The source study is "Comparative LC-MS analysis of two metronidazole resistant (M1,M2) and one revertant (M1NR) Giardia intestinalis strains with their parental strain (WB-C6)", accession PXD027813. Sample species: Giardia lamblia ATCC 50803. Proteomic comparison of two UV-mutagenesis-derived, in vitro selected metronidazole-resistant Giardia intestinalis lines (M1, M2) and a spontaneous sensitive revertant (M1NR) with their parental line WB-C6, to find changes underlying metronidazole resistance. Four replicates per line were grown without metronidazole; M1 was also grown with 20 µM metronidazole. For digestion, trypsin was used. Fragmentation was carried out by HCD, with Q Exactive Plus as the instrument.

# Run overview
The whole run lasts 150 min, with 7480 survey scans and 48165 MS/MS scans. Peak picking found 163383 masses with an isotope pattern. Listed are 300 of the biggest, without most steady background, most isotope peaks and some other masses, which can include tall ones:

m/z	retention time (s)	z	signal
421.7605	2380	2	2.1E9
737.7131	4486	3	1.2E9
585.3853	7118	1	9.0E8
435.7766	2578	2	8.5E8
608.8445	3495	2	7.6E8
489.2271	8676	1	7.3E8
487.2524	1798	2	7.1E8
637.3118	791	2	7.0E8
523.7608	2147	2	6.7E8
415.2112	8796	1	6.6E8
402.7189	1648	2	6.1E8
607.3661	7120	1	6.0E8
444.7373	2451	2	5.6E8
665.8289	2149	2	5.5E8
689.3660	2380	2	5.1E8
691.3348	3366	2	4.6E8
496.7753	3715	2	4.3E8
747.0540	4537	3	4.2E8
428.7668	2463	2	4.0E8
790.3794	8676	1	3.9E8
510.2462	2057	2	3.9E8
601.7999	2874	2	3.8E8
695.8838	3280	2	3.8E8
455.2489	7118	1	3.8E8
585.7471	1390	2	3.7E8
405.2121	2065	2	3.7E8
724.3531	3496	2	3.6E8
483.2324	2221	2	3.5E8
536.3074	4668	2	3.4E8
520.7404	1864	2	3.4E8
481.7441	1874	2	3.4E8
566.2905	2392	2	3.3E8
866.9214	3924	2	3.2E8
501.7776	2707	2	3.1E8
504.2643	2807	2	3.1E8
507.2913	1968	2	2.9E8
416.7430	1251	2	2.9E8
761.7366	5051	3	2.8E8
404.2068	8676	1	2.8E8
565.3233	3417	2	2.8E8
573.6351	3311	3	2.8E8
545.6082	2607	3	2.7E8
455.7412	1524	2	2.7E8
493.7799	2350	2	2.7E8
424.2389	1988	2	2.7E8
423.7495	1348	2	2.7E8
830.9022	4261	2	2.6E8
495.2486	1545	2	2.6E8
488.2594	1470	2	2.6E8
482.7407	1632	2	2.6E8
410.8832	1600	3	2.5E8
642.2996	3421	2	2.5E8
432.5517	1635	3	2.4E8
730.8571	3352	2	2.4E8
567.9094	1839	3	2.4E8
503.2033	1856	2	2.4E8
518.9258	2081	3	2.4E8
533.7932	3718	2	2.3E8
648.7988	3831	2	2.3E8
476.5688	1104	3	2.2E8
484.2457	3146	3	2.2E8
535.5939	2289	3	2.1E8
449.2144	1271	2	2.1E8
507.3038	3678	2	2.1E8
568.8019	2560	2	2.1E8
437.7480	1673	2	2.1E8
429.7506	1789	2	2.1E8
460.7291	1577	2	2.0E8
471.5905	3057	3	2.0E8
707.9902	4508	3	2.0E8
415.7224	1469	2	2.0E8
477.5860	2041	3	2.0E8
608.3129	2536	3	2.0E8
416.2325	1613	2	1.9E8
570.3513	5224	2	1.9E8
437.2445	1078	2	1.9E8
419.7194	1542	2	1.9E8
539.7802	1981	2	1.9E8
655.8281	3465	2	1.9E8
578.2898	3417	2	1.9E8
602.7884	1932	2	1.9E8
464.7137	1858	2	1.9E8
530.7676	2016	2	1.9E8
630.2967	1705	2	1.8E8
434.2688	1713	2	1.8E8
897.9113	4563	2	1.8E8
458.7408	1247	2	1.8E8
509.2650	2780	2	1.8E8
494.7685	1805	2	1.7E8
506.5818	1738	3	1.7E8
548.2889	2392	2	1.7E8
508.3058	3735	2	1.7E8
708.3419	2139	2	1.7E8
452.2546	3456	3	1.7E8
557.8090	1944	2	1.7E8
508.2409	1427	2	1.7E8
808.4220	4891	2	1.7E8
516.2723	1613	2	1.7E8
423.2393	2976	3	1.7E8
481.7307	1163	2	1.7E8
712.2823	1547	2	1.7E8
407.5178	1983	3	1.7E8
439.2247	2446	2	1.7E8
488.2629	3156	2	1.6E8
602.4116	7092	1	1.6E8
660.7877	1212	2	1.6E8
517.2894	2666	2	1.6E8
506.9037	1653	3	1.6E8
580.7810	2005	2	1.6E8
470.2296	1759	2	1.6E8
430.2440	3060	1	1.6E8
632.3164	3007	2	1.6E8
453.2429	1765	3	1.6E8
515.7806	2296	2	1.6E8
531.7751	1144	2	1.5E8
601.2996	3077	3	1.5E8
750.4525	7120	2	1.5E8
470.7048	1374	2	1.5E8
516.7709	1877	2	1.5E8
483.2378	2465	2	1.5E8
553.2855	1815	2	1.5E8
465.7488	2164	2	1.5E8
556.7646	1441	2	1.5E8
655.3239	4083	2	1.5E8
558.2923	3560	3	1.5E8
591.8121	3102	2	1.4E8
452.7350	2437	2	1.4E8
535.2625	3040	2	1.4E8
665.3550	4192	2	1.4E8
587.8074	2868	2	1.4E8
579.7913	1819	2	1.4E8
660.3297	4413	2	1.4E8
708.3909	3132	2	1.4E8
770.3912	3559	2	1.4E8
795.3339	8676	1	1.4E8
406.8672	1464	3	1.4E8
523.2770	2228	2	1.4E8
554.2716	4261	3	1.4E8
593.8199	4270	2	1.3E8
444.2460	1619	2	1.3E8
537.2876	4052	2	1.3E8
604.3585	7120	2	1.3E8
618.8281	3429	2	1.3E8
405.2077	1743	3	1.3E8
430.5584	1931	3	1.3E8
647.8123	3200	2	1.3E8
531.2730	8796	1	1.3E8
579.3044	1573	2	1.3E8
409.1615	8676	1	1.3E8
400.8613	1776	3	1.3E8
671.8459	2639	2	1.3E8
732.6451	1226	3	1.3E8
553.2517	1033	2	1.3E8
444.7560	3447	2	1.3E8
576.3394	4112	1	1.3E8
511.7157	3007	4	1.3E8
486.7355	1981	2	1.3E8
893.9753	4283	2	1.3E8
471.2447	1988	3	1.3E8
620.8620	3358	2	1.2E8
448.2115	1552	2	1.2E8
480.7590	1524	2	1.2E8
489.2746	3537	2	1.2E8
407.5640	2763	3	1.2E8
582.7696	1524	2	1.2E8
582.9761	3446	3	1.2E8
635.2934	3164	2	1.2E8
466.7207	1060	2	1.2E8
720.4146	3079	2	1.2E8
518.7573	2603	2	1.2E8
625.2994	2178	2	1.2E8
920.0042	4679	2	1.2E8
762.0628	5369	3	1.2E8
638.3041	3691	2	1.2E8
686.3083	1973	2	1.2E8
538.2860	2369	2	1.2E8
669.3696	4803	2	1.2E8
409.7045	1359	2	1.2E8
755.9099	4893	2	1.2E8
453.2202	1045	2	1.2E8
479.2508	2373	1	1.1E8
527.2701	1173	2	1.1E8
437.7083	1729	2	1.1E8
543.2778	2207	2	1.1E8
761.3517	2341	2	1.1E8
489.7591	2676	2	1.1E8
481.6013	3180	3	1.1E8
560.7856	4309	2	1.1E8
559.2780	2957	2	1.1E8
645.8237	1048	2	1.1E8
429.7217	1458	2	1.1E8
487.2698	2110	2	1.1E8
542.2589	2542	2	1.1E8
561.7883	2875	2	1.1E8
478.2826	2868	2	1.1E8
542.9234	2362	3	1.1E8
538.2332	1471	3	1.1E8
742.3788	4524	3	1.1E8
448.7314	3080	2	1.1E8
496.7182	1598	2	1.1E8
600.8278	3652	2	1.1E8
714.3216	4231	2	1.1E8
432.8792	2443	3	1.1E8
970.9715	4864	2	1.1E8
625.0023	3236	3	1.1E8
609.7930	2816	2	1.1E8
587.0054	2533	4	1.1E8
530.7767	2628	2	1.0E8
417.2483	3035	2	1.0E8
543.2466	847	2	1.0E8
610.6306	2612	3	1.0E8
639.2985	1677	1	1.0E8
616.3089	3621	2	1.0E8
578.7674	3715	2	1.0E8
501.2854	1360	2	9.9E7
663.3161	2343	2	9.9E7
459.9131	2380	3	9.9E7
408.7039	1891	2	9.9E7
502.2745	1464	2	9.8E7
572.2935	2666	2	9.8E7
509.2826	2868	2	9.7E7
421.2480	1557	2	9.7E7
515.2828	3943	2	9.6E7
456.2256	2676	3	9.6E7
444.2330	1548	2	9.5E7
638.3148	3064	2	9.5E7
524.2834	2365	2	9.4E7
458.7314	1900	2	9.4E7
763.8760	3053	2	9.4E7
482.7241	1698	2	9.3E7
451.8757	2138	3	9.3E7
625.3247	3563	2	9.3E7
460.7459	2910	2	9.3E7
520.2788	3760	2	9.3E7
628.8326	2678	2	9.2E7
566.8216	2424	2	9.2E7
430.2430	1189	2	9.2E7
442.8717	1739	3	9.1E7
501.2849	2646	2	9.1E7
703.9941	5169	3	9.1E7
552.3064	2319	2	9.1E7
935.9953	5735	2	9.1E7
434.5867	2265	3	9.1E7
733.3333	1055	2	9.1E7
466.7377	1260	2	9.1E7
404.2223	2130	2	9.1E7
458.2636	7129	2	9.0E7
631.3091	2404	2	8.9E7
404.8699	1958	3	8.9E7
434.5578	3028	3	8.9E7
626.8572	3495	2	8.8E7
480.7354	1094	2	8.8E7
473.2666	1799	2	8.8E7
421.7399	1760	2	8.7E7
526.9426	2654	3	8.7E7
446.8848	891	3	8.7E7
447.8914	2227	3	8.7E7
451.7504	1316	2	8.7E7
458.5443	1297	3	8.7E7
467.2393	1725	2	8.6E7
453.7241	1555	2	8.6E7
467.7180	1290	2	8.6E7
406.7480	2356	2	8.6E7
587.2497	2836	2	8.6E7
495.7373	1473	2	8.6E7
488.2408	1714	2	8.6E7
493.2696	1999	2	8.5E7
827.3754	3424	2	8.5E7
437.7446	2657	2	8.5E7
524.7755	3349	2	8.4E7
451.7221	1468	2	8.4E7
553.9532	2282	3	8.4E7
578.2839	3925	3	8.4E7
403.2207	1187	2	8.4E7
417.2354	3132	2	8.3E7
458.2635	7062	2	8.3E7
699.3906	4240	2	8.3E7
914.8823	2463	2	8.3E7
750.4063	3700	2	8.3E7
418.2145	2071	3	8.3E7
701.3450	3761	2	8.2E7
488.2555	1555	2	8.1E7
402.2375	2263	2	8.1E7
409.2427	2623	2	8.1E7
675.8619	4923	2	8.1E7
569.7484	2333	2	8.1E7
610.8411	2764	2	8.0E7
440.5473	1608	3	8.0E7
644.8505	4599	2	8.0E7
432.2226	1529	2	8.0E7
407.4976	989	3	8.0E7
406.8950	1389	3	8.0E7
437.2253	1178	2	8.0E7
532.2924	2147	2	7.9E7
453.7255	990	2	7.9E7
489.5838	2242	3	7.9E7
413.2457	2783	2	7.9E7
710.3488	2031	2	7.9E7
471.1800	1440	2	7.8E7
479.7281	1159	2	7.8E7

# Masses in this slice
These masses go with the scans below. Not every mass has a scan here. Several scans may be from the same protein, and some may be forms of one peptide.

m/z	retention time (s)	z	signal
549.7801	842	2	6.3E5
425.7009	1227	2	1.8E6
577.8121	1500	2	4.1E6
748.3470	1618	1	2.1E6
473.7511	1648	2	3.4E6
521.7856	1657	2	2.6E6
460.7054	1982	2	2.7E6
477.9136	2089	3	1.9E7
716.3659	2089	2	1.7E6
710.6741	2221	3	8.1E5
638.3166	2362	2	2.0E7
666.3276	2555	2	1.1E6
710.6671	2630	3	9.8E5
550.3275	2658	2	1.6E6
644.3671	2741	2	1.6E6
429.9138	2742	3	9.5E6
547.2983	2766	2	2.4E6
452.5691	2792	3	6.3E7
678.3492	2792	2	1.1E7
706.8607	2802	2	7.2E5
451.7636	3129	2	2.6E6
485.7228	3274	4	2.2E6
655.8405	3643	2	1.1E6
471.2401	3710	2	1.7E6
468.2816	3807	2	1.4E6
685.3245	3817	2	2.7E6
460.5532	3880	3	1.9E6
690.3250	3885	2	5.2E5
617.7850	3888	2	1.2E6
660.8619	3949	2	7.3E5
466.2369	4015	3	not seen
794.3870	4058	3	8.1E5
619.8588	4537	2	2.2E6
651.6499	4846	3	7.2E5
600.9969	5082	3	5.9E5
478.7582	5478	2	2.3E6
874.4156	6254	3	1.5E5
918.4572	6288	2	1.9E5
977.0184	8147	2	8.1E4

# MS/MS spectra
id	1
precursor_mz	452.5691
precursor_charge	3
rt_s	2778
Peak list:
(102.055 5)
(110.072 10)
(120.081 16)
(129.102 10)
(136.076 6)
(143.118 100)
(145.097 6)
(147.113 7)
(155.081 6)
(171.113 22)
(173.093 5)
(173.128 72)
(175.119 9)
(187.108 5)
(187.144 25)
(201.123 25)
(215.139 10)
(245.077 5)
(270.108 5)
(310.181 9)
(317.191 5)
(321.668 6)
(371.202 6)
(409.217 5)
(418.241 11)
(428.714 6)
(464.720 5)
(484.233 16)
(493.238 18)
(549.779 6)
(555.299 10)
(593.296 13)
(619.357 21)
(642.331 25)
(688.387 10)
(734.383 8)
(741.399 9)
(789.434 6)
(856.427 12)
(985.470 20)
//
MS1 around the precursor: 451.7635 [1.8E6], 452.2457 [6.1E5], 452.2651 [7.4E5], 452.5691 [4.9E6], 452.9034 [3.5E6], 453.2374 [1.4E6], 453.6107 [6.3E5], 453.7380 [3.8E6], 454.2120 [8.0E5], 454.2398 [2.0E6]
Fragment ions: y1 = 175.119 | y3 = 317.191 | y4 = 418.241 | y5 = 555.299 | y6 = 642.331 | y6++ = 321.668 | y7 = 741.399 | y7++ = 371.202 | y8 = 856.427 | y8++ = 428.714 | y9 = 985.470 | y9++ = 493.238 | y10++ = 549.779 | y11++ = 593.296 | b2 = 171.113 | y9-H2O++ = 484.233 | a2 = 143.118 | internal TA-CO = 145.097 | internal TA-H2O = 155.081 | internal TA = 173.093 | internal IS-CO = 173.128 | internal VS = 187.108 | internal IS = 201.123 | internal ED = 245.077 | imm(E) = 102.055 | imm(H) = 110.072
ID: GISIEDVSHTAAR
Chance of being right: 99%
Source protein: Ribosomal protein L6 (GL50803_0017056, A8BNT5)

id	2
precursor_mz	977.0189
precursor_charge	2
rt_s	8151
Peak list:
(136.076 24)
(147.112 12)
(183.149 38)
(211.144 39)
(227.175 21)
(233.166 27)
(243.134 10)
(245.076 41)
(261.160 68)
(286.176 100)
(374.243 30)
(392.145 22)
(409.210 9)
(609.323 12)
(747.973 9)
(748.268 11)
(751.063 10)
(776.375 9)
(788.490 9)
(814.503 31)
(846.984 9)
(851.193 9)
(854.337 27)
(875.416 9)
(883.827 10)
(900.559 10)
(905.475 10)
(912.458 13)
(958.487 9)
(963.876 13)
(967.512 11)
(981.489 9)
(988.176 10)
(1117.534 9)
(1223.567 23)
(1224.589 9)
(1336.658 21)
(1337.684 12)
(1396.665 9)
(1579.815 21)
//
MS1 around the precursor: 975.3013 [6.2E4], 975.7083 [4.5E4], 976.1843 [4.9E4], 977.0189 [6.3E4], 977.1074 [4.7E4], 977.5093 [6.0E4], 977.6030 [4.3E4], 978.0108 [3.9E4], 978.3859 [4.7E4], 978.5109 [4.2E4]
Fragment ions: y1 = 147.112 | y3 = 409.210 | y5 = 609.323 | y10 = 1223.567 | y11 = 1336.658 | b2 = 261.160 | b3 = 374.243 | a2 = 233.166 | precursor-H2O++ = 967.512
ID: FLILELNEELESLFDK picked at isotope +1
Chance of being right: 90%
Source protein: Uncharacterized protein (GL50803_0090434, A8B724)

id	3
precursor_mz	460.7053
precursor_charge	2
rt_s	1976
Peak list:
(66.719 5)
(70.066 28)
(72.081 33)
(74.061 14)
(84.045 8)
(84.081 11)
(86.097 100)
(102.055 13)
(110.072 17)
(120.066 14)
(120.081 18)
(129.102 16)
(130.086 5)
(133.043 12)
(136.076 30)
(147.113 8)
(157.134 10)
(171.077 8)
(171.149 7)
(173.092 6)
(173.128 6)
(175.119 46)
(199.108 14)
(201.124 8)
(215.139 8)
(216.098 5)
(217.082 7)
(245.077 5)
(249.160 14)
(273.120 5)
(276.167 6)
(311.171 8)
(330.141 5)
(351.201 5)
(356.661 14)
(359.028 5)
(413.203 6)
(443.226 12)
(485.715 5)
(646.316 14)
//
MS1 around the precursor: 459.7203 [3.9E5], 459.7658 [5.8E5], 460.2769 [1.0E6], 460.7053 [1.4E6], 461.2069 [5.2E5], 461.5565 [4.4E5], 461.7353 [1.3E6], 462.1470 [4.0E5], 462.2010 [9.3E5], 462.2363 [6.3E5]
Fragment ions: y1 = 120.066 | b4 = 413.203 | y1-H2O = 102.055 | imm(P) = 70.066 | imm(V) = 72.081 | imm(T) = 74.061 | imm(E-H2O) = 84.045 | imm(C(cam)) = 133.043
ID: VPTDVEC[Carbamidomethyl]T
Chance of being right: 45%
Competing matches: other, probability 55%
Source protein: Ribosomal protein L6 (GL50803_0017056, A8BNT5), if the peptide is right

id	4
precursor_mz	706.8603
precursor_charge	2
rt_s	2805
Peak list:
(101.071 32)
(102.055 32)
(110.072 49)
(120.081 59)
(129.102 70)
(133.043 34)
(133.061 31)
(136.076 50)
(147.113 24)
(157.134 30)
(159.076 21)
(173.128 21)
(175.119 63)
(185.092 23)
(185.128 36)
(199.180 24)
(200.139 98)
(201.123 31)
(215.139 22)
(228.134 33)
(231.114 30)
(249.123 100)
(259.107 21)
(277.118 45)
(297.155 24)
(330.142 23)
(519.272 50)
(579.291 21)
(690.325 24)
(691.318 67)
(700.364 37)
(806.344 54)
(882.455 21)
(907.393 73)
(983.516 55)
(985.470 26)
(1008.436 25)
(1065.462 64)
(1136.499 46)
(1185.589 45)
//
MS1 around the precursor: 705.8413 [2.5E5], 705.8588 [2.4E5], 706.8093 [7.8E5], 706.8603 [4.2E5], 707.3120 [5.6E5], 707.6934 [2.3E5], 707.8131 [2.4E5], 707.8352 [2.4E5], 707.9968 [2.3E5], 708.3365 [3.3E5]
Fragment ions: none made
ID: no reliable match

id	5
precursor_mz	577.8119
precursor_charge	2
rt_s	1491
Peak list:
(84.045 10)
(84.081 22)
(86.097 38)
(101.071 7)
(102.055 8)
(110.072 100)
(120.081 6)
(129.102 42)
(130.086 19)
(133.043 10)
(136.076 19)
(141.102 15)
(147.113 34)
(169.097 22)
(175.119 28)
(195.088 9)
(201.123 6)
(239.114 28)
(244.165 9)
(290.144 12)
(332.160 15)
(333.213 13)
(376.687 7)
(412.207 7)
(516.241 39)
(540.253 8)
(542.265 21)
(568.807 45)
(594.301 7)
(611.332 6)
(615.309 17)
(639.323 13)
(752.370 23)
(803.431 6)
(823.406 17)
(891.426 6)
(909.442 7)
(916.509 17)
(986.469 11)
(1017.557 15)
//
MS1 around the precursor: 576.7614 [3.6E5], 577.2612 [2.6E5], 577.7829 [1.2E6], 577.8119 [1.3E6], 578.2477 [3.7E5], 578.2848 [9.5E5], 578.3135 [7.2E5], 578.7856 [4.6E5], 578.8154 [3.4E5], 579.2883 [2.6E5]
Fragment ions: y1 = 147.113 | y3 = 333.213 | y7 = 803.431 | y8 = 916.509 | y9 = 1017.557 | b2 = 239.114 | b5 = 594.301 | b8 = 909.442 | y1-H2O = 129.102 | y1-NH3 = 130.086 | b8-H2O = 891.426 | precursor-H2O++ = 568.807 | imm(Q-NH3) = 84.045 | imm(K-NH3) = 84.081 | imm(L/I) = 86.097 | imm(Q) = 101.071 | imm(H) = 110.072
ID: HTLNQIDSVK
Chance of being right: 99%
Source protein: Alpha-2-HS-glycoprotein (AHSG, P12763, Bos taurus), a common contaminant
Probably mixed in: APYAHVPEDR (2+, m/z 577.78): b2 = 169.097 | y1 = 175.119 | y2 = 290.144 | b3 = 332.160 | y4 = 516.241 | b5 = 540.253 | y5 = 615.309 | b6 = 639.323 | y6 = 752.370 | y7 = 823.406 | y8 = 986.469

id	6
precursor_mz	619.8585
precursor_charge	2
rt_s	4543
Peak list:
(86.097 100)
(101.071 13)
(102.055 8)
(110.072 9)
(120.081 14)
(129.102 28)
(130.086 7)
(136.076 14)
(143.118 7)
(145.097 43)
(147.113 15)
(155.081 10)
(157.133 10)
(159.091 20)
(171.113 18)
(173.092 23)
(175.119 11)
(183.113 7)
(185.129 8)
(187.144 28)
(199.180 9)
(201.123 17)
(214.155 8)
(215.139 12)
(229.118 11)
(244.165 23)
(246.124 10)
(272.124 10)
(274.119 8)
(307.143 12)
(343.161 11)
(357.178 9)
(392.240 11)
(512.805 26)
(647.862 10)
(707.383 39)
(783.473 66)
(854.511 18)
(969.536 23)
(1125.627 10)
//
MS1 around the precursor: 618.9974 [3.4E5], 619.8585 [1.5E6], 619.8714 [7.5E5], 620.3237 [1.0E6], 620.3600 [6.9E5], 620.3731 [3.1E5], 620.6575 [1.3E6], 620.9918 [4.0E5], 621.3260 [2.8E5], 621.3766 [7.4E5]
Fragment ions: y1 = 175.119 | y7 = 783.473 | y7++ = 392.240 | y8 = 854.511 | y9 = 969.536 | y11 = 1125.627 | b2 = 171.113 | a2 = 143.118 | internal GVD = 272.124 | internal GVDA = 343.161 | imm(L/I) = 86.097
ID: IGVDAPALDVIR
Chance of being right: 99%
Source protein: Uncharacterized protein (GL50803_0090434, A8B724)

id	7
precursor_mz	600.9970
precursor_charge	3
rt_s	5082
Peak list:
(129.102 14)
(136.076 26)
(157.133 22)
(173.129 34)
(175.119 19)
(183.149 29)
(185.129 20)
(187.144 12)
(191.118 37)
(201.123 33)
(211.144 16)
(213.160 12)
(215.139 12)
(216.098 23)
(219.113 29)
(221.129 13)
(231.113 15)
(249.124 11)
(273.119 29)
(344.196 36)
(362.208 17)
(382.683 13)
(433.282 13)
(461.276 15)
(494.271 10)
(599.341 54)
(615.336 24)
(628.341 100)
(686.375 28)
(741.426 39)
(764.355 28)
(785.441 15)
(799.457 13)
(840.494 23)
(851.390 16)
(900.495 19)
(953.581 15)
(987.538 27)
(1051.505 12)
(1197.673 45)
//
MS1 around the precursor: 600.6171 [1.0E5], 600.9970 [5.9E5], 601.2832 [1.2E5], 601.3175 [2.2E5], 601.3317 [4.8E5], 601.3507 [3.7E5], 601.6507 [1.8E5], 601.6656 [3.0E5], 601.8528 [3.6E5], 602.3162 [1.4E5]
Fragment ions: y1 = 175.119 | y5 = 615.336 | y6 = 686.375 | y7 = 799.457 | y9 = 987.538 | y9++ = 494.271 | y11 = 1197.673 | y11++ = 599.341 | b2 = 219.113 | a2 = 191.118 | internal SQG = 273.119
ID: FASQGIPLSTLAGHVFR
Chance of being right: 99%
Source protein: Uncharacterized protein (GL50803_0090434, A8B724)

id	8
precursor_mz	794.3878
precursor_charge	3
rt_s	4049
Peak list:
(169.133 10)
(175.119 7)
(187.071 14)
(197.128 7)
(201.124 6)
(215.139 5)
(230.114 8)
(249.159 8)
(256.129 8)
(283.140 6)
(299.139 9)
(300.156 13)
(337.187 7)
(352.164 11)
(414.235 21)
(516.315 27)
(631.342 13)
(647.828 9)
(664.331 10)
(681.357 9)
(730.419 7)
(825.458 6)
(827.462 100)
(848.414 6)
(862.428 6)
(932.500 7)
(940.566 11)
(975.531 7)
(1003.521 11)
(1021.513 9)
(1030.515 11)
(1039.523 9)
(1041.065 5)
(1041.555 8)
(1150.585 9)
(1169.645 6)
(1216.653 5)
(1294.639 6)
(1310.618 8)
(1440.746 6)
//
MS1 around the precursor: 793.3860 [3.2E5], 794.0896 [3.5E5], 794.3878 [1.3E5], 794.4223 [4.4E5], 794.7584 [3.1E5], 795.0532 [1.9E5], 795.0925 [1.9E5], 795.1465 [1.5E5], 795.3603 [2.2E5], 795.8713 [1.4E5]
Fragment ions: none made
ID: none found

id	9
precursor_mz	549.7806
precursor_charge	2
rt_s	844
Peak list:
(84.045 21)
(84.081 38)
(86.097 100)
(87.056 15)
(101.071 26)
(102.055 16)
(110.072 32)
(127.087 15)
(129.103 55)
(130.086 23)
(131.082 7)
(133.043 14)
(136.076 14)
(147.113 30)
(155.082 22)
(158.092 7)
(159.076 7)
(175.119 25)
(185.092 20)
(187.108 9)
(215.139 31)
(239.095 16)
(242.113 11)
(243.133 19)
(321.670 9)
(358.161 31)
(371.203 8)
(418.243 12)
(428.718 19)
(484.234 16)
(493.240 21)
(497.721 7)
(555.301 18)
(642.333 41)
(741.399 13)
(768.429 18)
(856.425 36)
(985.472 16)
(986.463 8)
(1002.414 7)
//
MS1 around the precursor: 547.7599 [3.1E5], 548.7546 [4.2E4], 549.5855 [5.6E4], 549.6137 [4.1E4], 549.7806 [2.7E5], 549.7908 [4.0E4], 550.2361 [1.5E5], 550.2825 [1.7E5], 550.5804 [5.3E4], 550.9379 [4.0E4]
Relative to scan 1, the neutral mass is about 257.14 Da lighter. The peaks in common include scan 1's y6, y6++, y7, y7++, y8, y8++, y9 and y9++.
Fragment ions: y1 = 175.119 | y4 = 418.243 | y5 = 555.301 | y6 = 642.333 | y6++ = 321.670 | y7 = 741.399 | y7++ = 371.203 | y8 = 856.425 | y8++ = 428.718 | y9 = 985.472 | y9++ = 493.240 | b2 = 243.133 | b3 = 358.161 | y1-NH3 = 158.092 | y9-H2O++ = 484.234 | a2 = 215.139 | internal VS = 187.108 | imm(E-H2O) = 84.045 | imm(L/I) = 86.097 | imm(E) = 102.055 | imm(H) = 110.072
ID: IEDVSHTAAR
Chance of being right: 99%
Source protein: Ribosomal protein L6 (GL50803_0017056, A8BNT5)

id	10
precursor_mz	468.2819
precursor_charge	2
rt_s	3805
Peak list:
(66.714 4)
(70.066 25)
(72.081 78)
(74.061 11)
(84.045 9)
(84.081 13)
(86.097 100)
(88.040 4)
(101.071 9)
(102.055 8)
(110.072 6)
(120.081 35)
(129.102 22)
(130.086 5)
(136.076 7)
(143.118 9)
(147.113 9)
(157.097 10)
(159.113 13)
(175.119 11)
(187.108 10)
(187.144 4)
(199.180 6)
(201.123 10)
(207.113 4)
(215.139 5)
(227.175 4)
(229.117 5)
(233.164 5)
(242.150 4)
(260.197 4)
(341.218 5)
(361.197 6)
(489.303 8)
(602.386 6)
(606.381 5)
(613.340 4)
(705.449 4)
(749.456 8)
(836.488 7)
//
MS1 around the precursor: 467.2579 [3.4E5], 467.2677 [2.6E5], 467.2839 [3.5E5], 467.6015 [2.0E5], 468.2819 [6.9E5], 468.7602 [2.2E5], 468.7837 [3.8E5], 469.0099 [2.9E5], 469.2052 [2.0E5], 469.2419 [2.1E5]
Fragment ions: y1 = 147.113 | y2 = 260.197 | y4 = 489.303 | y5 = 602.386 | y6 = 749.456 | y7 = 836.488 | b2 = 187.108 | y1-H2O = 129.102 | y1-NH3 = 130.086 | a2 = 159.113 | internal LT-CO = 187.144 | internal LT = 215.139 | internal QL = 242.150 | imm(V) = 72.081 | imm(T) = 74.061 | imm(Q-NH3) = 84.045 | imm(K-NH3) = 84.081 | imm(L/I) = 86.097 | imm(Q) = 101.071 | imm(F) = 120.081
ID: VSFLTQLK
Chance of being right: 99%
Source protein: Uncharacterized protein (GL50803_0090434, A8B724)

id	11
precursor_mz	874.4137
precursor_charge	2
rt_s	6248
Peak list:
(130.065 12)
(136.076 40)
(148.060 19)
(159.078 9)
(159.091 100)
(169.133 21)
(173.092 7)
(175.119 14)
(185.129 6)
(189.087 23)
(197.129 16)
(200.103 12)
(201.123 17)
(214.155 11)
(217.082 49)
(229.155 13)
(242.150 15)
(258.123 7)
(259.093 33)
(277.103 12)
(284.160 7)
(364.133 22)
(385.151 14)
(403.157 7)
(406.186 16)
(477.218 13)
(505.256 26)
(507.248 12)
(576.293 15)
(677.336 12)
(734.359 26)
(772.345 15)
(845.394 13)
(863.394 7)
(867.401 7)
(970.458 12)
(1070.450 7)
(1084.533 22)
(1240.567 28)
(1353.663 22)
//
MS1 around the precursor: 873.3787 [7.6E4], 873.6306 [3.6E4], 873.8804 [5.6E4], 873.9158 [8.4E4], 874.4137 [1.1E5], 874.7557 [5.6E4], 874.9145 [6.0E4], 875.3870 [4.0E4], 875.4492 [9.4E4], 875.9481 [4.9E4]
Fragment ions: y1 = 148.060 | y2 = 277.103 | y3 = 364.133 | y4 = 477.218 | b2 = 242.150 | b7 = 772.345 | b10 = 1084.533 | y2-H2O = 259.093 | a2 = 214.155 | imm(W) = 159.091
ID: QIQDSEAIQAWLSEE picked at isotope +1
Chance of being right: 98%
Source protein: Uncharacterized protein (GL50803_0090434, A8B724)

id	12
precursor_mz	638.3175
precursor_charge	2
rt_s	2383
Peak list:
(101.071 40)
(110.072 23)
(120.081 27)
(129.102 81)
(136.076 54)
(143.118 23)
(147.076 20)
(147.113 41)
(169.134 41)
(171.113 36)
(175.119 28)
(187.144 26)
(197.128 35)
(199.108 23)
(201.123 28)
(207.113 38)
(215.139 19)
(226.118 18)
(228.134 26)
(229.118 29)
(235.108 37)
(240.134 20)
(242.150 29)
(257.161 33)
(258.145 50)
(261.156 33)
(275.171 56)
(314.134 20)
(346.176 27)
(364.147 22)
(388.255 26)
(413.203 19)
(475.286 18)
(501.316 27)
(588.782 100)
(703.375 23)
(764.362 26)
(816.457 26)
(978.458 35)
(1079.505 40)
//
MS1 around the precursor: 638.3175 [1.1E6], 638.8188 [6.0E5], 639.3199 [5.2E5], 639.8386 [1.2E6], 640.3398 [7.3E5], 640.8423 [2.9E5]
Fragment ions: y1 = 147.113 | y2 = 261.156 | y4 = 475.286 | y6 = 764.362 | y8 = 978.458 | y9 = 1079.505 | y10++ = 588.782 | b2 = 197.128 | b4 = 413.203 | y1-H2O = 129.102 | a2 = 169.134 | internal PTD = 314.134
ID: VPTDVEC[Carbamidomethyl]TINK
Chance of being right: 99%
Source protein: Ribosomal protein L6 (GL50803_0017056, A8BNT5)

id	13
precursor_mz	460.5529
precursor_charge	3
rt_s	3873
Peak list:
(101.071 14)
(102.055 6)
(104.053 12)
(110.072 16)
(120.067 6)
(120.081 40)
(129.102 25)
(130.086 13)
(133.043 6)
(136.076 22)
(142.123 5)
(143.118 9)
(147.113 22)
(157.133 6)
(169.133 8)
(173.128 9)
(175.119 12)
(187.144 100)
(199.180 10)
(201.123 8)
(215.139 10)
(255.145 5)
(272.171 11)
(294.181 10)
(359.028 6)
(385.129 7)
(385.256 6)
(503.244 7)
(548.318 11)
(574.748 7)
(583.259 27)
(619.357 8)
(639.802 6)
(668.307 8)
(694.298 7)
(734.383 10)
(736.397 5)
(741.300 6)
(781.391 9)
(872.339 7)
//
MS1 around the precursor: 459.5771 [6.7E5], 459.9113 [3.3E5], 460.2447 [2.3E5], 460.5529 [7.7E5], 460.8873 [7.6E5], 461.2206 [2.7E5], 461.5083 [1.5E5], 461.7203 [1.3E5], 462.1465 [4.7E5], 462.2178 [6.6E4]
Fragment ions: y1 = 147.113 | y2 = 294.181 | y5 = 668.307 | y6 = 781.391 | y8++ = 503.244 | y9++ = 583.259 | y10++ = 639.802 | b2 = 215.139 | y1-H2O = 129.102 | y1-NH3 = 130.086 | y9-NH3++ = 574.748 | a2 = 187.144 | internal C[Carbamidomethyl]SH = 385.129 | imm(E) = 102.055 | imm(M) = 104.053 | imm(H) = 110.072 | imm(F) = 120.081 | imm(C(cam)) = 133.043
ID: TIC[Carbamidomethyl]SHIENMFK
Chance of being right: 99%
Source protein: Ribosomal protein L6 (GL50803_0017056, A8BNT5)
Probably mixed in: NSSGVVVDAYIPR (3+, m/z 459.58): y1 = 175.119 | y2 = 272.171 | y3 = 385.256 | y4 = 548.318 | y5 = 619.357 | y6 = 734.383

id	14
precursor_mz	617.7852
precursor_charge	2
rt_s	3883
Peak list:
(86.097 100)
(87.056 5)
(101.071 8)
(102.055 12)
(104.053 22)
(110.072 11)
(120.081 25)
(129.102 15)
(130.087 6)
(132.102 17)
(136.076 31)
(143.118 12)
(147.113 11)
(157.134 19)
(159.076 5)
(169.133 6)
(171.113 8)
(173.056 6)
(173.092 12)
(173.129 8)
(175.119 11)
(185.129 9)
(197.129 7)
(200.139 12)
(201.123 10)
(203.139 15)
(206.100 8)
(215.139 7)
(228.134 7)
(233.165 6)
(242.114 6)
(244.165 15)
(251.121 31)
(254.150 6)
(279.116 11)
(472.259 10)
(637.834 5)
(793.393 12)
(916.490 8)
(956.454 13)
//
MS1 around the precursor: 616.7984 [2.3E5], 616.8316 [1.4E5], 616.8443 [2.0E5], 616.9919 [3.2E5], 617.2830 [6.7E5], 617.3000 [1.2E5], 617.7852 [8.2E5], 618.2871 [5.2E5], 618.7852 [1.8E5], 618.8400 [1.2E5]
Fragment ions: y1 = 147.113 | y2 = 244.165 | y4 = 472.259 | y7 = 793.393 | y8 = 956.454 | b2 = 279.116 | y1-H2O = 129.102 | y1-NH3 = 130.087 | a2 = 251.121 | imm(M) = 104.053 | imm(F) = 120.081 | imm(Y) = 136.076
ID: MFYGYTPMPK
Chance of being right: 99%
Source protein: Guanine phosphoribosyltransferase (GL50803_006436, E2RTU5)

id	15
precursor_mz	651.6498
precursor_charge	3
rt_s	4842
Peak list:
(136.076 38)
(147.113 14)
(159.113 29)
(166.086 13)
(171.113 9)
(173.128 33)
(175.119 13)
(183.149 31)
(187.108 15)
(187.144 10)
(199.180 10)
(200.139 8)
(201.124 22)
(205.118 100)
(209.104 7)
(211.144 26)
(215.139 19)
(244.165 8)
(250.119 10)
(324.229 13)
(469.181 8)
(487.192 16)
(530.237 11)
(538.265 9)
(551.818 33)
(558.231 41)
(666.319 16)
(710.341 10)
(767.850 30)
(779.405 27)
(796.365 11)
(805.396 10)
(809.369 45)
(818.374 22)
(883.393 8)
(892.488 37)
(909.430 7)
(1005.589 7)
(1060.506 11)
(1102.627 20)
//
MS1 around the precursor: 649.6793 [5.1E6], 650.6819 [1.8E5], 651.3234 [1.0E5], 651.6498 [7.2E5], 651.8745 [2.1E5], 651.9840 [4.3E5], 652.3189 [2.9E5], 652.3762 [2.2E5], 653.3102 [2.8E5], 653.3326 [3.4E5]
Fragment ions: y2 = 205.118 | b4 = 487.192 | b5 = 558.231 | b8 = 883.393 | b13++ = 710.341 | b14++ = 767.850 | b15++ = 818.374 | y2-H2O = 187.108 | b4-H2O = 469.181 | b15-H2O++ = 809.369 | b17-H2O++ = 909.430 | a5 = 530.237
ID: DFSHAPLDITHANDTISV
Chance of being right: 90%
Source protein: Ribosomal protein L6 (GL50803_0017056, A8BNT5)

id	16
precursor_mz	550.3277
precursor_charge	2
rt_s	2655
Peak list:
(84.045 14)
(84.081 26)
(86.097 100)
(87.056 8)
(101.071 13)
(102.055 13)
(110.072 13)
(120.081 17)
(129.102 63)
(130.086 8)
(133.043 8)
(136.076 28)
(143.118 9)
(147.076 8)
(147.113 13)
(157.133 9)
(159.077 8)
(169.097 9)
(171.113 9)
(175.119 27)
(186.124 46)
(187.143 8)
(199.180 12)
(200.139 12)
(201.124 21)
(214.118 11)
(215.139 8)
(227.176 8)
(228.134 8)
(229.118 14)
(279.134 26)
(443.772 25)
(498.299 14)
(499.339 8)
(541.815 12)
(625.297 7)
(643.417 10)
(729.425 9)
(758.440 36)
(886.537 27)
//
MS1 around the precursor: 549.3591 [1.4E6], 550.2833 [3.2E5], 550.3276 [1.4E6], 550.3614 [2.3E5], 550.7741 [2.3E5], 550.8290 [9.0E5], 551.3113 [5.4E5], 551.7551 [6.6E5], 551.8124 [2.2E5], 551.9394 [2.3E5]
Fragment ions: y1 = 175.119 | y5 = 643.417 | y6 = 758.440 | y7 = 886.537 | y7++ = 443.772 | b2 = 214.118 | a1 = 87.056 | a2 = 186.124 | precursor-NH3++ = 541.815 | internal LI-CO = 199.180 | internal LI = 227.176 | imm(E-H2O) = 84.045 | imm(K-NH3) = 84.081 | imm(L/I) = 86.097 | imm(E) = 102.055
ID: NVKDELILR
Chance of being right: 98%
Source protein: Ribosomal protein L6 (GL50803_0017056, A8BNT5)

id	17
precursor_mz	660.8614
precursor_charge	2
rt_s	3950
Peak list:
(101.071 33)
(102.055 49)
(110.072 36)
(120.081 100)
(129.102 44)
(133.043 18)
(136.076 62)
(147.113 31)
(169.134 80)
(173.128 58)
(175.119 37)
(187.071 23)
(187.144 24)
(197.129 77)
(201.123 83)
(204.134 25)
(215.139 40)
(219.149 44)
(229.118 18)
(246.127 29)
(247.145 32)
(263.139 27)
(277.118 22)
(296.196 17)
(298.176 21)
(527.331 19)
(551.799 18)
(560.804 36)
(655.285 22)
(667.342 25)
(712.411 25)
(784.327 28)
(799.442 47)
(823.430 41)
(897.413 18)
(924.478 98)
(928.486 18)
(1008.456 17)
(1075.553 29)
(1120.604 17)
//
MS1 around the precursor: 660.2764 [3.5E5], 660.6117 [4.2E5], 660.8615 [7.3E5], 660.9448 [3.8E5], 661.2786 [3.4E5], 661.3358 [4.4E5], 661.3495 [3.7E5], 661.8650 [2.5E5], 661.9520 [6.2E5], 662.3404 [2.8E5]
Fragment ions: y1 = 175.119 | y5 = 667.342 | y7 = 823.430 | y8 = 924.478 | y10 = 1120.604 | y10++ = 560.804 | b2 = 201.123 | b3 = 298.176 | y10-H2O++ = 551.799 | b8-H2O = 799.442 | a2 = 173.128 | imm(E) = 102.055 | imm(Y) = 136.076
ID: LSPVTGVYESIR
Chance of being right: 99%
Source protein: 2-(3-amino-3-carboxypropyl)histidine synthase subunit 1 (GL50803_004248, A0A644F1I2)

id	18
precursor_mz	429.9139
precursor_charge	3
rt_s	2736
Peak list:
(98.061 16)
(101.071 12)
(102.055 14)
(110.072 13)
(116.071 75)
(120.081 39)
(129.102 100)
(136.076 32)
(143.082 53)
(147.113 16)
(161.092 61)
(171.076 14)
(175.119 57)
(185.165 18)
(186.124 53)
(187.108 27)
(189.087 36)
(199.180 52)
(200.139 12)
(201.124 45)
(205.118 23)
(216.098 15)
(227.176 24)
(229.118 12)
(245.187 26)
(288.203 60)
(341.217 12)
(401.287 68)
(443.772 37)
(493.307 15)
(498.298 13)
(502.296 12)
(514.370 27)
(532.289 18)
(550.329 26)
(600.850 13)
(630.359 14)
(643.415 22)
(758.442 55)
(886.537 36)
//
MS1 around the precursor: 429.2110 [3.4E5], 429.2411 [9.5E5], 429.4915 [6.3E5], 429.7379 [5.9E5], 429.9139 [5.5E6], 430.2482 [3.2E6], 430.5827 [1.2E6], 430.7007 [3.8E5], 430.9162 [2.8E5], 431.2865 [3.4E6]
Compared with scan 16, the neutral mass is about 188.08 Da heavier. Shared peaks include that scan's y1, y5, y6, y7 and y7++.
Fragment ions: y1 = 175.119 | y2 = 288.203 | y3 = 401.287 | y4 = 514.370 | y5 = 643.415 | y6 = 758.442 | y7 = 886.537 | y7++ = 443.772 | y8++ = 493.307 | y9++ = 550.329 | y10++ = 600.850 | b2 = 189.087 | b2-H2O = 171.076 | a2 = 161.092 | internal LI-CO = 199.180 | internal TN = 216.098 | internal LI = 227.176 | imm(E) = 102.055
ID: STNVKDELILR
Chance of being right: 99%
Source protein: Ribosomal protein L6 (GL50803_0017056, A8BNT5)

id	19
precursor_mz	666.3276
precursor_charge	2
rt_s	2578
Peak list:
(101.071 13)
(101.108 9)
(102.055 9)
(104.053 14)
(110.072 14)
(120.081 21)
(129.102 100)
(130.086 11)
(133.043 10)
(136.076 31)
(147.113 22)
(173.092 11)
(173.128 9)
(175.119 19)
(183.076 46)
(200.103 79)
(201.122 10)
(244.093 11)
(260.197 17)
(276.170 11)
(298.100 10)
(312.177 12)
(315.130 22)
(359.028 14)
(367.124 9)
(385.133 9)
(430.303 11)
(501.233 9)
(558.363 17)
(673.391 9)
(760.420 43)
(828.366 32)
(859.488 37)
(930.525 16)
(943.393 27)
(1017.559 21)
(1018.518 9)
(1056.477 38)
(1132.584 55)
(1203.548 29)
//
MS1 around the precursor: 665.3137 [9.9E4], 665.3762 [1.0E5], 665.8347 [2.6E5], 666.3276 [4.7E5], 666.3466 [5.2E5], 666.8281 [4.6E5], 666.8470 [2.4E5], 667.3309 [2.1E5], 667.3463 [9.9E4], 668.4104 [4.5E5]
Fragment ions: y1 = 175.119 | y7 = 828.366 | y8 = 943.393 | y9 = 1056.477 | y10 = 1203.548 | b2 = 276.170 | a1 = 101.108 | imm(F) = 120.081 | imm(C(cam)) = 133.043 | imm(Y) = 136.076
ID: KFLDGC[Carbamidomethyl]YVSSR
Chance of being right: 99%
Source protein: Ribosomal protein L6 (GL50803_0017056, A8BNT5)

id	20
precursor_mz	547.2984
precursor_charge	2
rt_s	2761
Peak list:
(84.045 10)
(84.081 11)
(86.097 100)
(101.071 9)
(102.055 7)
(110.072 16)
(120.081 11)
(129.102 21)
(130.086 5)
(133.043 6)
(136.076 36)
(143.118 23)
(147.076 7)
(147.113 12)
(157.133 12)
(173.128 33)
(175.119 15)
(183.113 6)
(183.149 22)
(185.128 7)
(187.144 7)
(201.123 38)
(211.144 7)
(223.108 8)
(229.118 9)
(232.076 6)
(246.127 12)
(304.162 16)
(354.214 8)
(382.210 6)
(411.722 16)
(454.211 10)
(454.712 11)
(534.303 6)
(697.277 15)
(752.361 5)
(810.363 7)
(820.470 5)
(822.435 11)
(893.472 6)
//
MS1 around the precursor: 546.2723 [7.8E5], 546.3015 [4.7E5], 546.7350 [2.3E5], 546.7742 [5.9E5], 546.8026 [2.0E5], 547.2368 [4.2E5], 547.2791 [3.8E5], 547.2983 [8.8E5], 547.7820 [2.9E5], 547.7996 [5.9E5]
Fragment ions: y1 = 147.113 | y8 = 822.435 | y8++ = 411.722 | y9 = 893.472 | b2 = 201.123 | y1-H2O = 129.102 | y1-NH3 = 130.086 | b2-H2O = 183.113 | a2 = 173.128 | internal LA-CO = 157.133 | internal LA = 185.128 | imm(K-NH3) = 84.081 | imm(L/I) = 86.097 | imm(Y) = 136.076
ID: SLAPSSALYGK
Chance of being right: 90%
Source protein: Uncharacterized protein (GL50803_0090434, A8B724)

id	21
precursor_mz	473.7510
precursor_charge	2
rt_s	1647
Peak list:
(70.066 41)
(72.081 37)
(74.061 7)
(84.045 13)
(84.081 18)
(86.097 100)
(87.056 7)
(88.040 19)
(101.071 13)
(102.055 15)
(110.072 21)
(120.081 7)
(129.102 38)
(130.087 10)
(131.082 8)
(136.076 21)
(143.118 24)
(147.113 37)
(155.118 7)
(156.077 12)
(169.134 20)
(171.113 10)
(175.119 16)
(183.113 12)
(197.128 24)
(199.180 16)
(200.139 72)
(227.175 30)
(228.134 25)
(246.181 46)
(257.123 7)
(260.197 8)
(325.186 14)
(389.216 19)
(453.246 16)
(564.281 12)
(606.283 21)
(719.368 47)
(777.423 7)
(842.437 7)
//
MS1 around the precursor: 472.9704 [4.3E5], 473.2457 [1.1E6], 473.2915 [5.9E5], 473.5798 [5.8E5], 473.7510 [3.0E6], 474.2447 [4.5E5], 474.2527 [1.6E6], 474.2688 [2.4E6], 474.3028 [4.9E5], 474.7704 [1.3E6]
Fragment ions: y1 = 175.119 | y5 = 606.283 | y6 = 719.368 | b2 = 228.134 | a1 = 87.056 | a2 = 200.139 | imm(T) = 74.061 | imm(E-H2O) = 84.045 | imm(L/I) = 86.097 | imm(E) = 102.055
ID: NIINTSER
Chance of being right: 50%
Competing matches: other, probability 50%
Source protein: Uncharacterized protein (GL50803_0090434, A8B724), if the peptide is right

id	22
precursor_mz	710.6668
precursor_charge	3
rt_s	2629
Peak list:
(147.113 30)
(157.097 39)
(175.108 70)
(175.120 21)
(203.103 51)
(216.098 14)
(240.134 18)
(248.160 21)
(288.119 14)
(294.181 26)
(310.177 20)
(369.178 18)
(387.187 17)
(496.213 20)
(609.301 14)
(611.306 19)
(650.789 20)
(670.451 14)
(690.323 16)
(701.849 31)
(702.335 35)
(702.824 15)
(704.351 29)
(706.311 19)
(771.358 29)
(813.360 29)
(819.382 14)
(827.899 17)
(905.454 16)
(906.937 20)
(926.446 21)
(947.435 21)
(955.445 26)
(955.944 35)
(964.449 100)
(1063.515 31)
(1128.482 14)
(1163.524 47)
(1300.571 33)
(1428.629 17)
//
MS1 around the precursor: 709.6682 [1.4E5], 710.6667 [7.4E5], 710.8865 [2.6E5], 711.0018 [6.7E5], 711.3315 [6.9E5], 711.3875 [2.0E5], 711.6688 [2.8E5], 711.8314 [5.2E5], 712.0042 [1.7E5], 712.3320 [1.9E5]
Fragment ions: y1 = 175.120 | y5 = 704.351 | y6 = 819.382 | y7 = 947.435 | y10 = 1300.571 | y10++ = 650.789 | y11 = 1428.629 | y12++ = 771.358 | y13++ = 827.899 | y15++ = 906.937 | y16++ = 964.449 | b2 = 203.103 | y11-NH3++ = 706.311 | y16-H2O++ = 955.445 | y16-NH3++ = 955.944 | a2 = 175.108 | internal N[Deamidated]GTI = 387.187
ID: TTN[Deamidated]GTIIQHSEQDQQC[Carbamidomethyl]IR
Chance of being right: 90%
Source protein: Uncharacterized protein (GL50803_0090434, A8B724)

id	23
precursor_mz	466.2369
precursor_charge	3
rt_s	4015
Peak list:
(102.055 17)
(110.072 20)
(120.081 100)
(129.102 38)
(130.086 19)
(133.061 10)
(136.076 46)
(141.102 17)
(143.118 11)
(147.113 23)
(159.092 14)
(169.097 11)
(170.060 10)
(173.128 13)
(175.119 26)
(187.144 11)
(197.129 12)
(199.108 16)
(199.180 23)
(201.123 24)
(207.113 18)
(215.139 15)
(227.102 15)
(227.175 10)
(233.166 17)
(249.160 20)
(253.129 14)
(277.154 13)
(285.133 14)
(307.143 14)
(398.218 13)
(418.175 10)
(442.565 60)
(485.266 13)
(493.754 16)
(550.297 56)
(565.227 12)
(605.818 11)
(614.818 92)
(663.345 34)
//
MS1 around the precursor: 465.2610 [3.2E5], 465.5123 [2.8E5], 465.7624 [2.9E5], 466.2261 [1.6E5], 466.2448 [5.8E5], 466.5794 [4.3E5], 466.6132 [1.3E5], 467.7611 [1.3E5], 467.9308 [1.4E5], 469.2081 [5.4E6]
Fragment ions: y1 = 147.113 | y2 = 307.143 | y4 = 565.227 | b2 = 285.133 | b3 = 398.218 | y1-H2O = 129.102 | y1-NH3 = 130.086 | y3-H2O = 418.175 | imm(E) = 102.055 | imm(H) = 110.072 | imm(F) = 120.081
ID: FHLLATFEEC[Carbamidomethyl]K picked at isotope +2
Chance of being right: 70%
Competing matches: other, probability 30%
Source protein: Guanine phosphoribosyltransferase (GL50803_006436, E2RTU5), if the peptide is right

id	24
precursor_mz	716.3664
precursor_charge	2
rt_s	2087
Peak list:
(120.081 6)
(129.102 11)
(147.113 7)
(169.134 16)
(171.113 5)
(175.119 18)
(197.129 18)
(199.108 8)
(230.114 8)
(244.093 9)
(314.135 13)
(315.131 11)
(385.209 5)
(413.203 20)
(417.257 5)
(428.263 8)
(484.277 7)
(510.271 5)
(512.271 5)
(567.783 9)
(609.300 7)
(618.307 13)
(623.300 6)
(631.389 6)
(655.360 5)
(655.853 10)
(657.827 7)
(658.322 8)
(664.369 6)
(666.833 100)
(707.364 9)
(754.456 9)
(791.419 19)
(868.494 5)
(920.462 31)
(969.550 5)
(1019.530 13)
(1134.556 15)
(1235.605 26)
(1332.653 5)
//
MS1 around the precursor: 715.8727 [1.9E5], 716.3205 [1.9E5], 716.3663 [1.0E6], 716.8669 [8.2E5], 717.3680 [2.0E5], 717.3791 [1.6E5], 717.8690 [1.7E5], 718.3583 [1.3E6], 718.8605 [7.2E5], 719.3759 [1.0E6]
Relative to scan 12, the neutral mass is about 156.10 Da heavier. Recurring here: scan 12's b2 and b4. Moved by the same mass: that scan's y2 to 417.257 (y3 here), y4 to 631.389 (y5 here), y6 to 920.462 (y7 here), y8 to 1134.556 (y9 here), y9 to 1235.605 (y10 here).
Fragment ions: y1 = 175.119 | y3 = 417.257 | y5 = 631.389 | y6 = 791.419 | y7 = 920.462 | y8 = 1019.530 | y8++ = 510.271 | y9 = 1134.556 | y9++ = 567.783 | y10 = 1235.605 | y10++ = 618.307 | y11 = 1332.653 | y11++ = 666.833 | b2 = 197.129 | b4 = 413.203 | b5 = 512.271 | y10-H2O++ = 609.300 | y11-H2O++ = 657.827 | y11-NH3++ = 658.322 | b6-H2O = 623.300 | a2 = 169.134 | a4 = 385.209 | a5 = 484.277 | precursor-H2O++ = 707.364 | internal PT-CO = 171.113 | internal PT = 199.108 | internal PTD = 314.135
ID: VPTDVEC[Carbamidomethyl]TINKR
Chance of being right: 99%
Source protein: Ribosomal protein L6 (GL50803_0017056, A8BNT5)
Probably mixed in: DQAFTNPTKPVGR (2+, m/z 715.87): b2 = 244.093 | b3 = 315.131 | y4 = 428.263 | y7 = 754.456 | y8 = 868.494 | y9 = 969.550

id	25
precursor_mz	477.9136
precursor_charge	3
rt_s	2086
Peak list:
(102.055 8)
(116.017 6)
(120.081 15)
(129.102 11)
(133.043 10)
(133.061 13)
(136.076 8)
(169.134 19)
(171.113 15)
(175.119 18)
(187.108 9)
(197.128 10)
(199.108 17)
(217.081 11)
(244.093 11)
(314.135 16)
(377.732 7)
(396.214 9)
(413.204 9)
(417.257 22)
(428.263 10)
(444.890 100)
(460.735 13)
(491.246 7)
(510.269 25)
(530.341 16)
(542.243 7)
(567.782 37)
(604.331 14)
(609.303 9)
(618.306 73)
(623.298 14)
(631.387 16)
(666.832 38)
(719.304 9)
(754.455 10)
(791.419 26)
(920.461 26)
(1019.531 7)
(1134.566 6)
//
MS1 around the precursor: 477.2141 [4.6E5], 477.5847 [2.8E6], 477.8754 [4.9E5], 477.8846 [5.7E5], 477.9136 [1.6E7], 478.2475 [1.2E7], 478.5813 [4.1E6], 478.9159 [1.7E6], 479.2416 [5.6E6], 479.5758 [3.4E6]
The same neutral mass as scan 24, at another charge and at about the same time. Shared peaks include that scan's y6, y7, y8, y8++, y9, y9++, y10++ and y11++.
Fragment ions: y1 = 175.119 | y3 = 417.257 | y4 = 530.341 | y5 = 631.387 | y6 = 791.419 | y6++ = 396.214 | y7 = 920.461 | y7++ = 460.735 | y8 = 1019.531 | y8++ = 510.269 | y9 = 1134.566 | y9++ = 567.782 | y10++ = 618.306 | y11++ = 666.832 | y11+++ = 444.890 | b2 = 197.128 | b4 = 413.204 | y10-H2O++ = 609.303 | b6-H2O = 623.298 | a2 = 169.134 | internal PT-CO = 171.113 | internal PT = 199.108 | internal TD = 217.081 | internal PTD = 314.135 | internal PTDVE = 542.243 | imm(E) = 102.055 | imm(C(cam)) = 133.043
ID: VPTDVEC[Carbamidomethyl]TINKR
Chance of being right: 99%
Source protein: Ribosomal protein L6 (GL50803_0017056, A8BNT5)

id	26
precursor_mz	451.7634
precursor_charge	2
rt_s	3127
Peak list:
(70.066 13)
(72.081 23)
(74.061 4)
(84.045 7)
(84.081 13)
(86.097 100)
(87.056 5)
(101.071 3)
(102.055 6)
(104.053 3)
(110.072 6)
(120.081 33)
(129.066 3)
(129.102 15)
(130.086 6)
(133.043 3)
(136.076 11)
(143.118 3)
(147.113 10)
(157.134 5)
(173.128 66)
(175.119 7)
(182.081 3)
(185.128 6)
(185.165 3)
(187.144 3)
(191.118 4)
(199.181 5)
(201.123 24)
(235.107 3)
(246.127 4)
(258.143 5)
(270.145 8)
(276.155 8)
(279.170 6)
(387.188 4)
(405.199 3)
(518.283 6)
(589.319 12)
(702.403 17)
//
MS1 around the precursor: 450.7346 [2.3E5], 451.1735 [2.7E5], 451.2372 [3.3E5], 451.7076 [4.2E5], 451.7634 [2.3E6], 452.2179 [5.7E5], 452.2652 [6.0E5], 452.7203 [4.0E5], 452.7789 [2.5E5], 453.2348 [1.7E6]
Fragment ions: y1 = 147.113 | y2 = 276.155 | y3 = 405.199 | y4 = 518.283 | y5 = 589.319 | y6 = 702.403 | b2 = 201.123 | y1-H2O = 129.102 | y1-NH3 = 130.086 | y2-H2O = 258.143 | y3-H2O = 387.188 | a2 = 173.128 | internal LA-CO = 157.134 | internal LA = 185.128 | imm(E-H2O) = 84.045 | imm(K-NH3) = 84.081 | imm(L/I) = 86.097 | imm(E) = 102.055
ID: SLLALEEK
Chance of being right: 99%
Source protein: Uncharacterized protein (GL50803_0090434, A8B724)

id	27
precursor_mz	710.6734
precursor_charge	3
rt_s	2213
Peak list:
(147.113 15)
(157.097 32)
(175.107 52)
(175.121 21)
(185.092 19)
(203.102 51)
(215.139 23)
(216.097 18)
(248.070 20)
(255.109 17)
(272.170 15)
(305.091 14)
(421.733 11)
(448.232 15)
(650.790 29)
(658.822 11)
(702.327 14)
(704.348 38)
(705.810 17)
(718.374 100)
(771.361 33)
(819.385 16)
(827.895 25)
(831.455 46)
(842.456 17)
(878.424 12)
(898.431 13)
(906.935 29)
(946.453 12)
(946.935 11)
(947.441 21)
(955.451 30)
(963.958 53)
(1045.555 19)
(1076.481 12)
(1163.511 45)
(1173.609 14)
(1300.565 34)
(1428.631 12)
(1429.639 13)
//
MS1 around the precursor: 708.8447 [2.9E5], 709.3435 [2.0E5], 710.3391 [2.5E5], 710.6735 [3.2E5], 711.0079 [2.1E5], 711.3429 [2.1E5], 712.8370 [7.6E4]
Fragment ions: y1 = 175.121 | y3 = 448.232 | y5 = 704.348 | y6 = 819.385 | y7 = 947.441 | y8 = 1076.481 | y9 = 1163.511 | y10 = 1300.565 | y10++ = 650.790 | y11 = 1428.631 | y12++ = 771.361 | y13++ = 827.895 | y14++ = 878.424 | y15++ = 906.935 | y16++ = 963.958 | b2 = 203.102 | y11-H2O++ = 705.810 | y15-NH3++ = 898.431 | y16-NH3++ = 955.451 | b2-H2O = 185.092 | a2 = 175.107 | internal TI = 215.139 | internal TN = 216.097 | y11 isotope = 1429.639
ID: TTNGTIIQHSEQDQQC[Carbamidomethyl]IR picked at isotope +1
Chance of being right: 99%
Source protein: Uncharacterized protein (GL50803_0090434, A8B724)

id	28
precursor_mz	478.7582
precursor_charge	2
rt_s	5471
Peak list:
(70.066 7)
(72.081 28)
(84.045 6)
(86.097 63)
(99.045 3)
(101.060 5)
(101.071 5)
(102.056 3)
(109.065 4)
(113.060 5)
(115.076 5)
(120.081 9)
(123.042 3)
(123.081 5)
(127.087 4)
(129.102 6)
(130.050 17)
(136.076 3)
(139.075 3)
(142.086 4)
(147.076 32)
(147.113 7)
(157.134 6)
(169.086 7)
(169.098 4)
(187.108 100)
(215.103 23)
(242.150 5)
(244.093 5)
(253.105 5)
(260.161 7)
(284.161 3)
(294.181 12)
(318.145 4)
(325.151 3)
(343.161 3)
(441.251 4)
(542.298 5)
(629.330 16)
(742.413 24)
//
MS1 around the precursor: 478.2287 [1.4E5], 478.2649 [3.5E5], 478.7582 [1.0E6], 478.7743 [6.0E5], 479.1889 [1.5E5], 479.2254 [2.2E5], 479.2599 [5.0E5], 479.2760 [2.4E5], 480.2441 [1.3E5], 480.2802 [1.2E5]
Fragment ions: y1 = 147.113 | y2 = 294.181 | y3 = 441.251 | y4 = 542.298 | y5 = 629.330 | y6 = 742.413 | b2 = 215.103 | y1-H2O = 129.102 | a2 = 187.108 | imm(V) = 72.081 | imm(L/I) = 86.097 | imm(F) = 120.081
ID: DVLSTFFK
Chance of being right: 99%
Source protein: Guanine phosphoribosyltransferase (GL50803_006436, E2RTU5)

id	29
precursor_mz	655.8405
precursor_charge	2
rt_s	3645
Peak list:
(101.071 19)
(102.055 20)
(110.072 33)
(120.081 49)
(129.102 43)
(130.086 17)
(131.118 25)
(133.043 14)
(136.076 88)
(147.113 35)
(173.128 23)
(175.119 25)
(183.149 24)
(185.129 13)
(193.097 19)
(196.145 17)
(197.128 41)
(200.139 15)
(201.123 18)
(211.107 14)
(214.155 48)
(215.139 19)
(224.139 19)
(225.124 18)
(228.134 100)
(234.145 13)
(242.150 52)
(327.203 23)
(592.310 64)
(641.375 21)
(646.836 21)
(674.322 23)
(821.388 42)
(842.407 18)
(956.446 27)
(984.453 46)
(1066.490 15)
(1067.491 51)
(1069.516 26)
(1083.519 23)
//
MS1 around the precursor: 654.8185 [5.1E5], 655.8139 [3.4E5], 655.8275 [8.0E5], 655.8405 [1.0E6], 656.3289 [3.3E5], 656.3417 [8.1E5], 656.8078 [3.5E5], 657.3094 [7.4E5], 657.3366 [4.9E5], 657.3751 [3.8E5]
Fragment ions: y1 = 147.113 | y2 = 234.145 | y5 = 592.310 | y7 = 842.407 | y8 = 956.446 | b2 = 242.150 | y1-H2O = 129.102 | y1-NH3 = 130.086 | b2-H2O = 224.139 | b2-NH3 = 225.124 | a1 = 101.071 | a2 = 214.155 | precursor-H2O++ = 646.836 | imm(F) = 120.081 | imm(Y) = 136.076
ID: QLINSYPNFSK
Chance of being right: 99%
Source protein: Uncharacterized protein (GL50803_0090434, A8B724)
Probably mixed in: INVYFNEAAGGR (2+, m/z 655.83): y1 = 175.119 | b2 = 228.134 | b3 = 327.203 | y7 = 674.322 | y8 = 821.388 | y9 = 984.453 | y10 = 1083.519

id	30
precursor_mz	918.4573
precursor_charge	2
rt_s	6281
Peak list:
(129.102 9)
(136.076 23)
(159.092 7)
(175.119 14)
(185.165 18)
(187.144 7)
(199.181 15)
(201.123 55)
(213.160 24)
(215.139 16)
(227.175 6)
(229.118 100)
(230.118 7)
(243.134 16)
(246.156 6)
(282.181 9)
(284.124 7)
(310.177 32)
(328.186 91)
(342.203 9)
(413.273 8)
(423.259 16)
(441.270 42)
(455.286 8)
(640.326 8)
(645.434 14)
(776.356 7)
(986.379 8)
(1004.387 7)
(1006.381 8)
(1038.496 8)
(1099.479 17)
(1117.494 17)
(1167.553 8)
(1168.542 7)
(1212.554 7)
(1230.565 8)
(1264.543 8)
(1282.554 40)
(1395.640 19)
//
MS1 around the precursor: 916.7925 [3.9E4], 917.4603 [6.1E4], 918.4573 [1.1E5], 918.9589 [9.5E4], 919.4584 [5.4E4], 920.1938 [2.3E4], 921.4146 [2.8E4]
Fragment ions: y7 = 776.356 | y9 = 1038.496 | y11 = 1282.554 | y12 = 1395.640 | b2 = 229.118 | b3 = 328.186 | b4 = 441.270 | y11-H2O = 1264.543 | b3-H2O = 310.177 | b4-H2O = 423.259 | a2 = 201.123 | a4 = 413.273 | internal VL-CO = 185.165 | internal TI-CO = 187.144 | internal LI-CO = 199.181 | internal VL = 213.160 | internal TI = 215.139 | internal LI = 227.175 | internal LID = 342.203 | imm(Y) = 136.076
ID: EVVLIDEYVDSGHTIF
Chance of being right: 90%
Source protein: Guanine phosphoribosyltransferase (GL50803_006436, E2RTU5)

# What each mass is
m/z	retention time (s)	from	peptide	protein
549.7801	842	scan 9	IEDVSHTAAR	Ribosomal protein L6 (A8BNT5)
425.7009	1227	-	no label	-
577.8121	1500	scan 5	HTLNQIDSVK	AHSG of Bos taurus, a contaminant
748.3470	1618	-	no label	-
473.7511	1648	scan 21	NIINTSER (only a guess)	Uncharacterized protein (A8B724), if the peptide is right
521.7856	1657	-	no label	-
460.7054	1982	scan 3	VPTDVEC[Carbamidomethyl]T (only a guess)	Ribosomal protein L6 (A8BNT5), if the peptide is right
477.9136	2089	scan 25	VPTDVEC[Carbamidomethyl]TINKR	Ribosomal protein L6 (A8BNT5)
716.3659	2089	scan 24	VPTDVEC[Carbamidomethyl]TINKR	Ribosomal protein L6 (A8BNT5)
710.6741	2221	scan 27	TTNGTIIQHSEQDQQC[Carbamidomethyl]IR picked at isotope +1	Uncharacterized protein (A8B724)
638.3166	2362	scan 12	VPTDVEC[Carbamidomethyl]TINK	Ribosomal protein L6 (A8BNT5)
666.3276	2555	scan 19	KFLDGC[Carbamidomethyl]YVSSR	Ribosomal protein L6 (A8BNT5)
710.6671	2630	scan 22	TTN[Deamidated]GTIIQHSEQDQQC[Carbamidomethyl]IR	Uncharacterized protein (A8B724)
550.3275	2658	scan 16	NVKDELILR	Ribosomal protein L6 (A8BNT5)
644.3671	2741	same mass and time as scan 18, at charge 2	STNVKDELILR	Ribosomal protein L6 (A8BNT5)
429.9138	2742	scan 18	STNVKDELILR	Ribosomal protein L6 (A8BNT5)
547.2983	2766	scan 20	SLAPSSALYGK	Uncharacterized protein (A8B724)
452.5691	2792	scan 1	GISIEDVSHTAAR	Ribosomal protein L6 (A8BNT5)
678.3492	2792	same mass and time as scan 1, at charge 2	GISIEDVSHTAAR	Ribosomal protein L6 (A8BNT5)
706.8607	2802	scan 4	no label	-
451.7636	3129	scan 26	SLLALEEK	Uncharacterized protein (A8B724)
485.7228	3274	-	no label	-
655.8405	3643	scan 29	QLINSYPNFSK	Uncharacterized protein (A8B724)
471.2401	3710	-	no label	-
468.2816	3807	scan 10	VSFLTQLK	Uncharacterized protein (A8B724)
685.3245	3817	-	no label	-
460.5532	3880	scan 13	TIC[Carbamidomethyl]SHIENMFK	Ribosomal protein L6 (A8BNT5)
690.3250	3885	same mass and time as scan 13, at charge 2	TIC[Carbamidomethyl]SHIENMFK	Ribosomal protein L6 (A8BNT5)
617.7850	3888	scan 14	MFYGYTPMPK	Guanine phosphoribosyltransferase (E2RTU5)
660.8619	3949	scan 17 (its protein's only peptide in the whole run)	LSPVTGVYESIR	2-(3-amino-3-carboxypropyl)histidine synthase subunit 1 (A0A644F1I2) (rests on one peptide)
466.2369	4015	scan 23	FHLLATFEEC[Carbamidomethyl]K picked at isotope +2 (uncertain)	Guanine phosphoribosyltransferase (E2RTU5), if the peptide is right
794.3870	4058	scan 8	no label	-
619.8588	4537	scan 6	IGVDAPALDVIR	Uncharacterized protein (A8B724)
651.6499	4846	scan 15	DFSHAPLDITHANDTISV	Ribosomal protein L6 (A8BNT5)
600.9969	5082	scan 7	FASQGIPLSTLAGHVFR	Uncharacterized protein (A8B724)
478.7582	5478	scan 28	DVLSTFFK	Guanine phosphoribosyltransferase (E2RTU5)
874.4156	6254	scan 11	QIQDSEAIQAWLSEE picked at isotope +1	Uncharacterized protein (A8B724)
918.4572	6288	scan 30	EVVLIDEYVDSGHTIF	Guanine phosphoribosyltransferase (E2RTU5)
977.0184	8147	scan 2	FLILELNEELESLFDK picked at isotope +1	Uncharacterized protein (A8B724)

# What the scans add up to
- Scans 1, 9, 12, 13, 15, 16, 18, 19, 24 and 25: 9 peptides of Ribosomal protein L6 (GL50803_0017056, A8BNT5). These scans cover residues 11-22, 36-53, 68-78, 133-156 and 170-180 of its 185 residues. Scan 3 may belong here too.
- Scans 2, 6, 7, 10, 11, 20, 22, 26, 27 and 29: 9 peptides of Uncharacterized protein (GL50803_0090434, A8B724). These scans cover residues 250-260, 267-274, 541-551, 613-630, 906-917, 945-960, 970-977, 1348-1364 and 1410-1424 of its 1424 residues. Scan 21 may belong here too.
- Scans 14, 28 and 30: 3 peptides of Guanine phosphoribosyltransferase (GL50803_006436, E2RTU5). These scans cover residues 12-19, 120-135 and 168-177 of its 230 residues. Scan 23 may belong here too.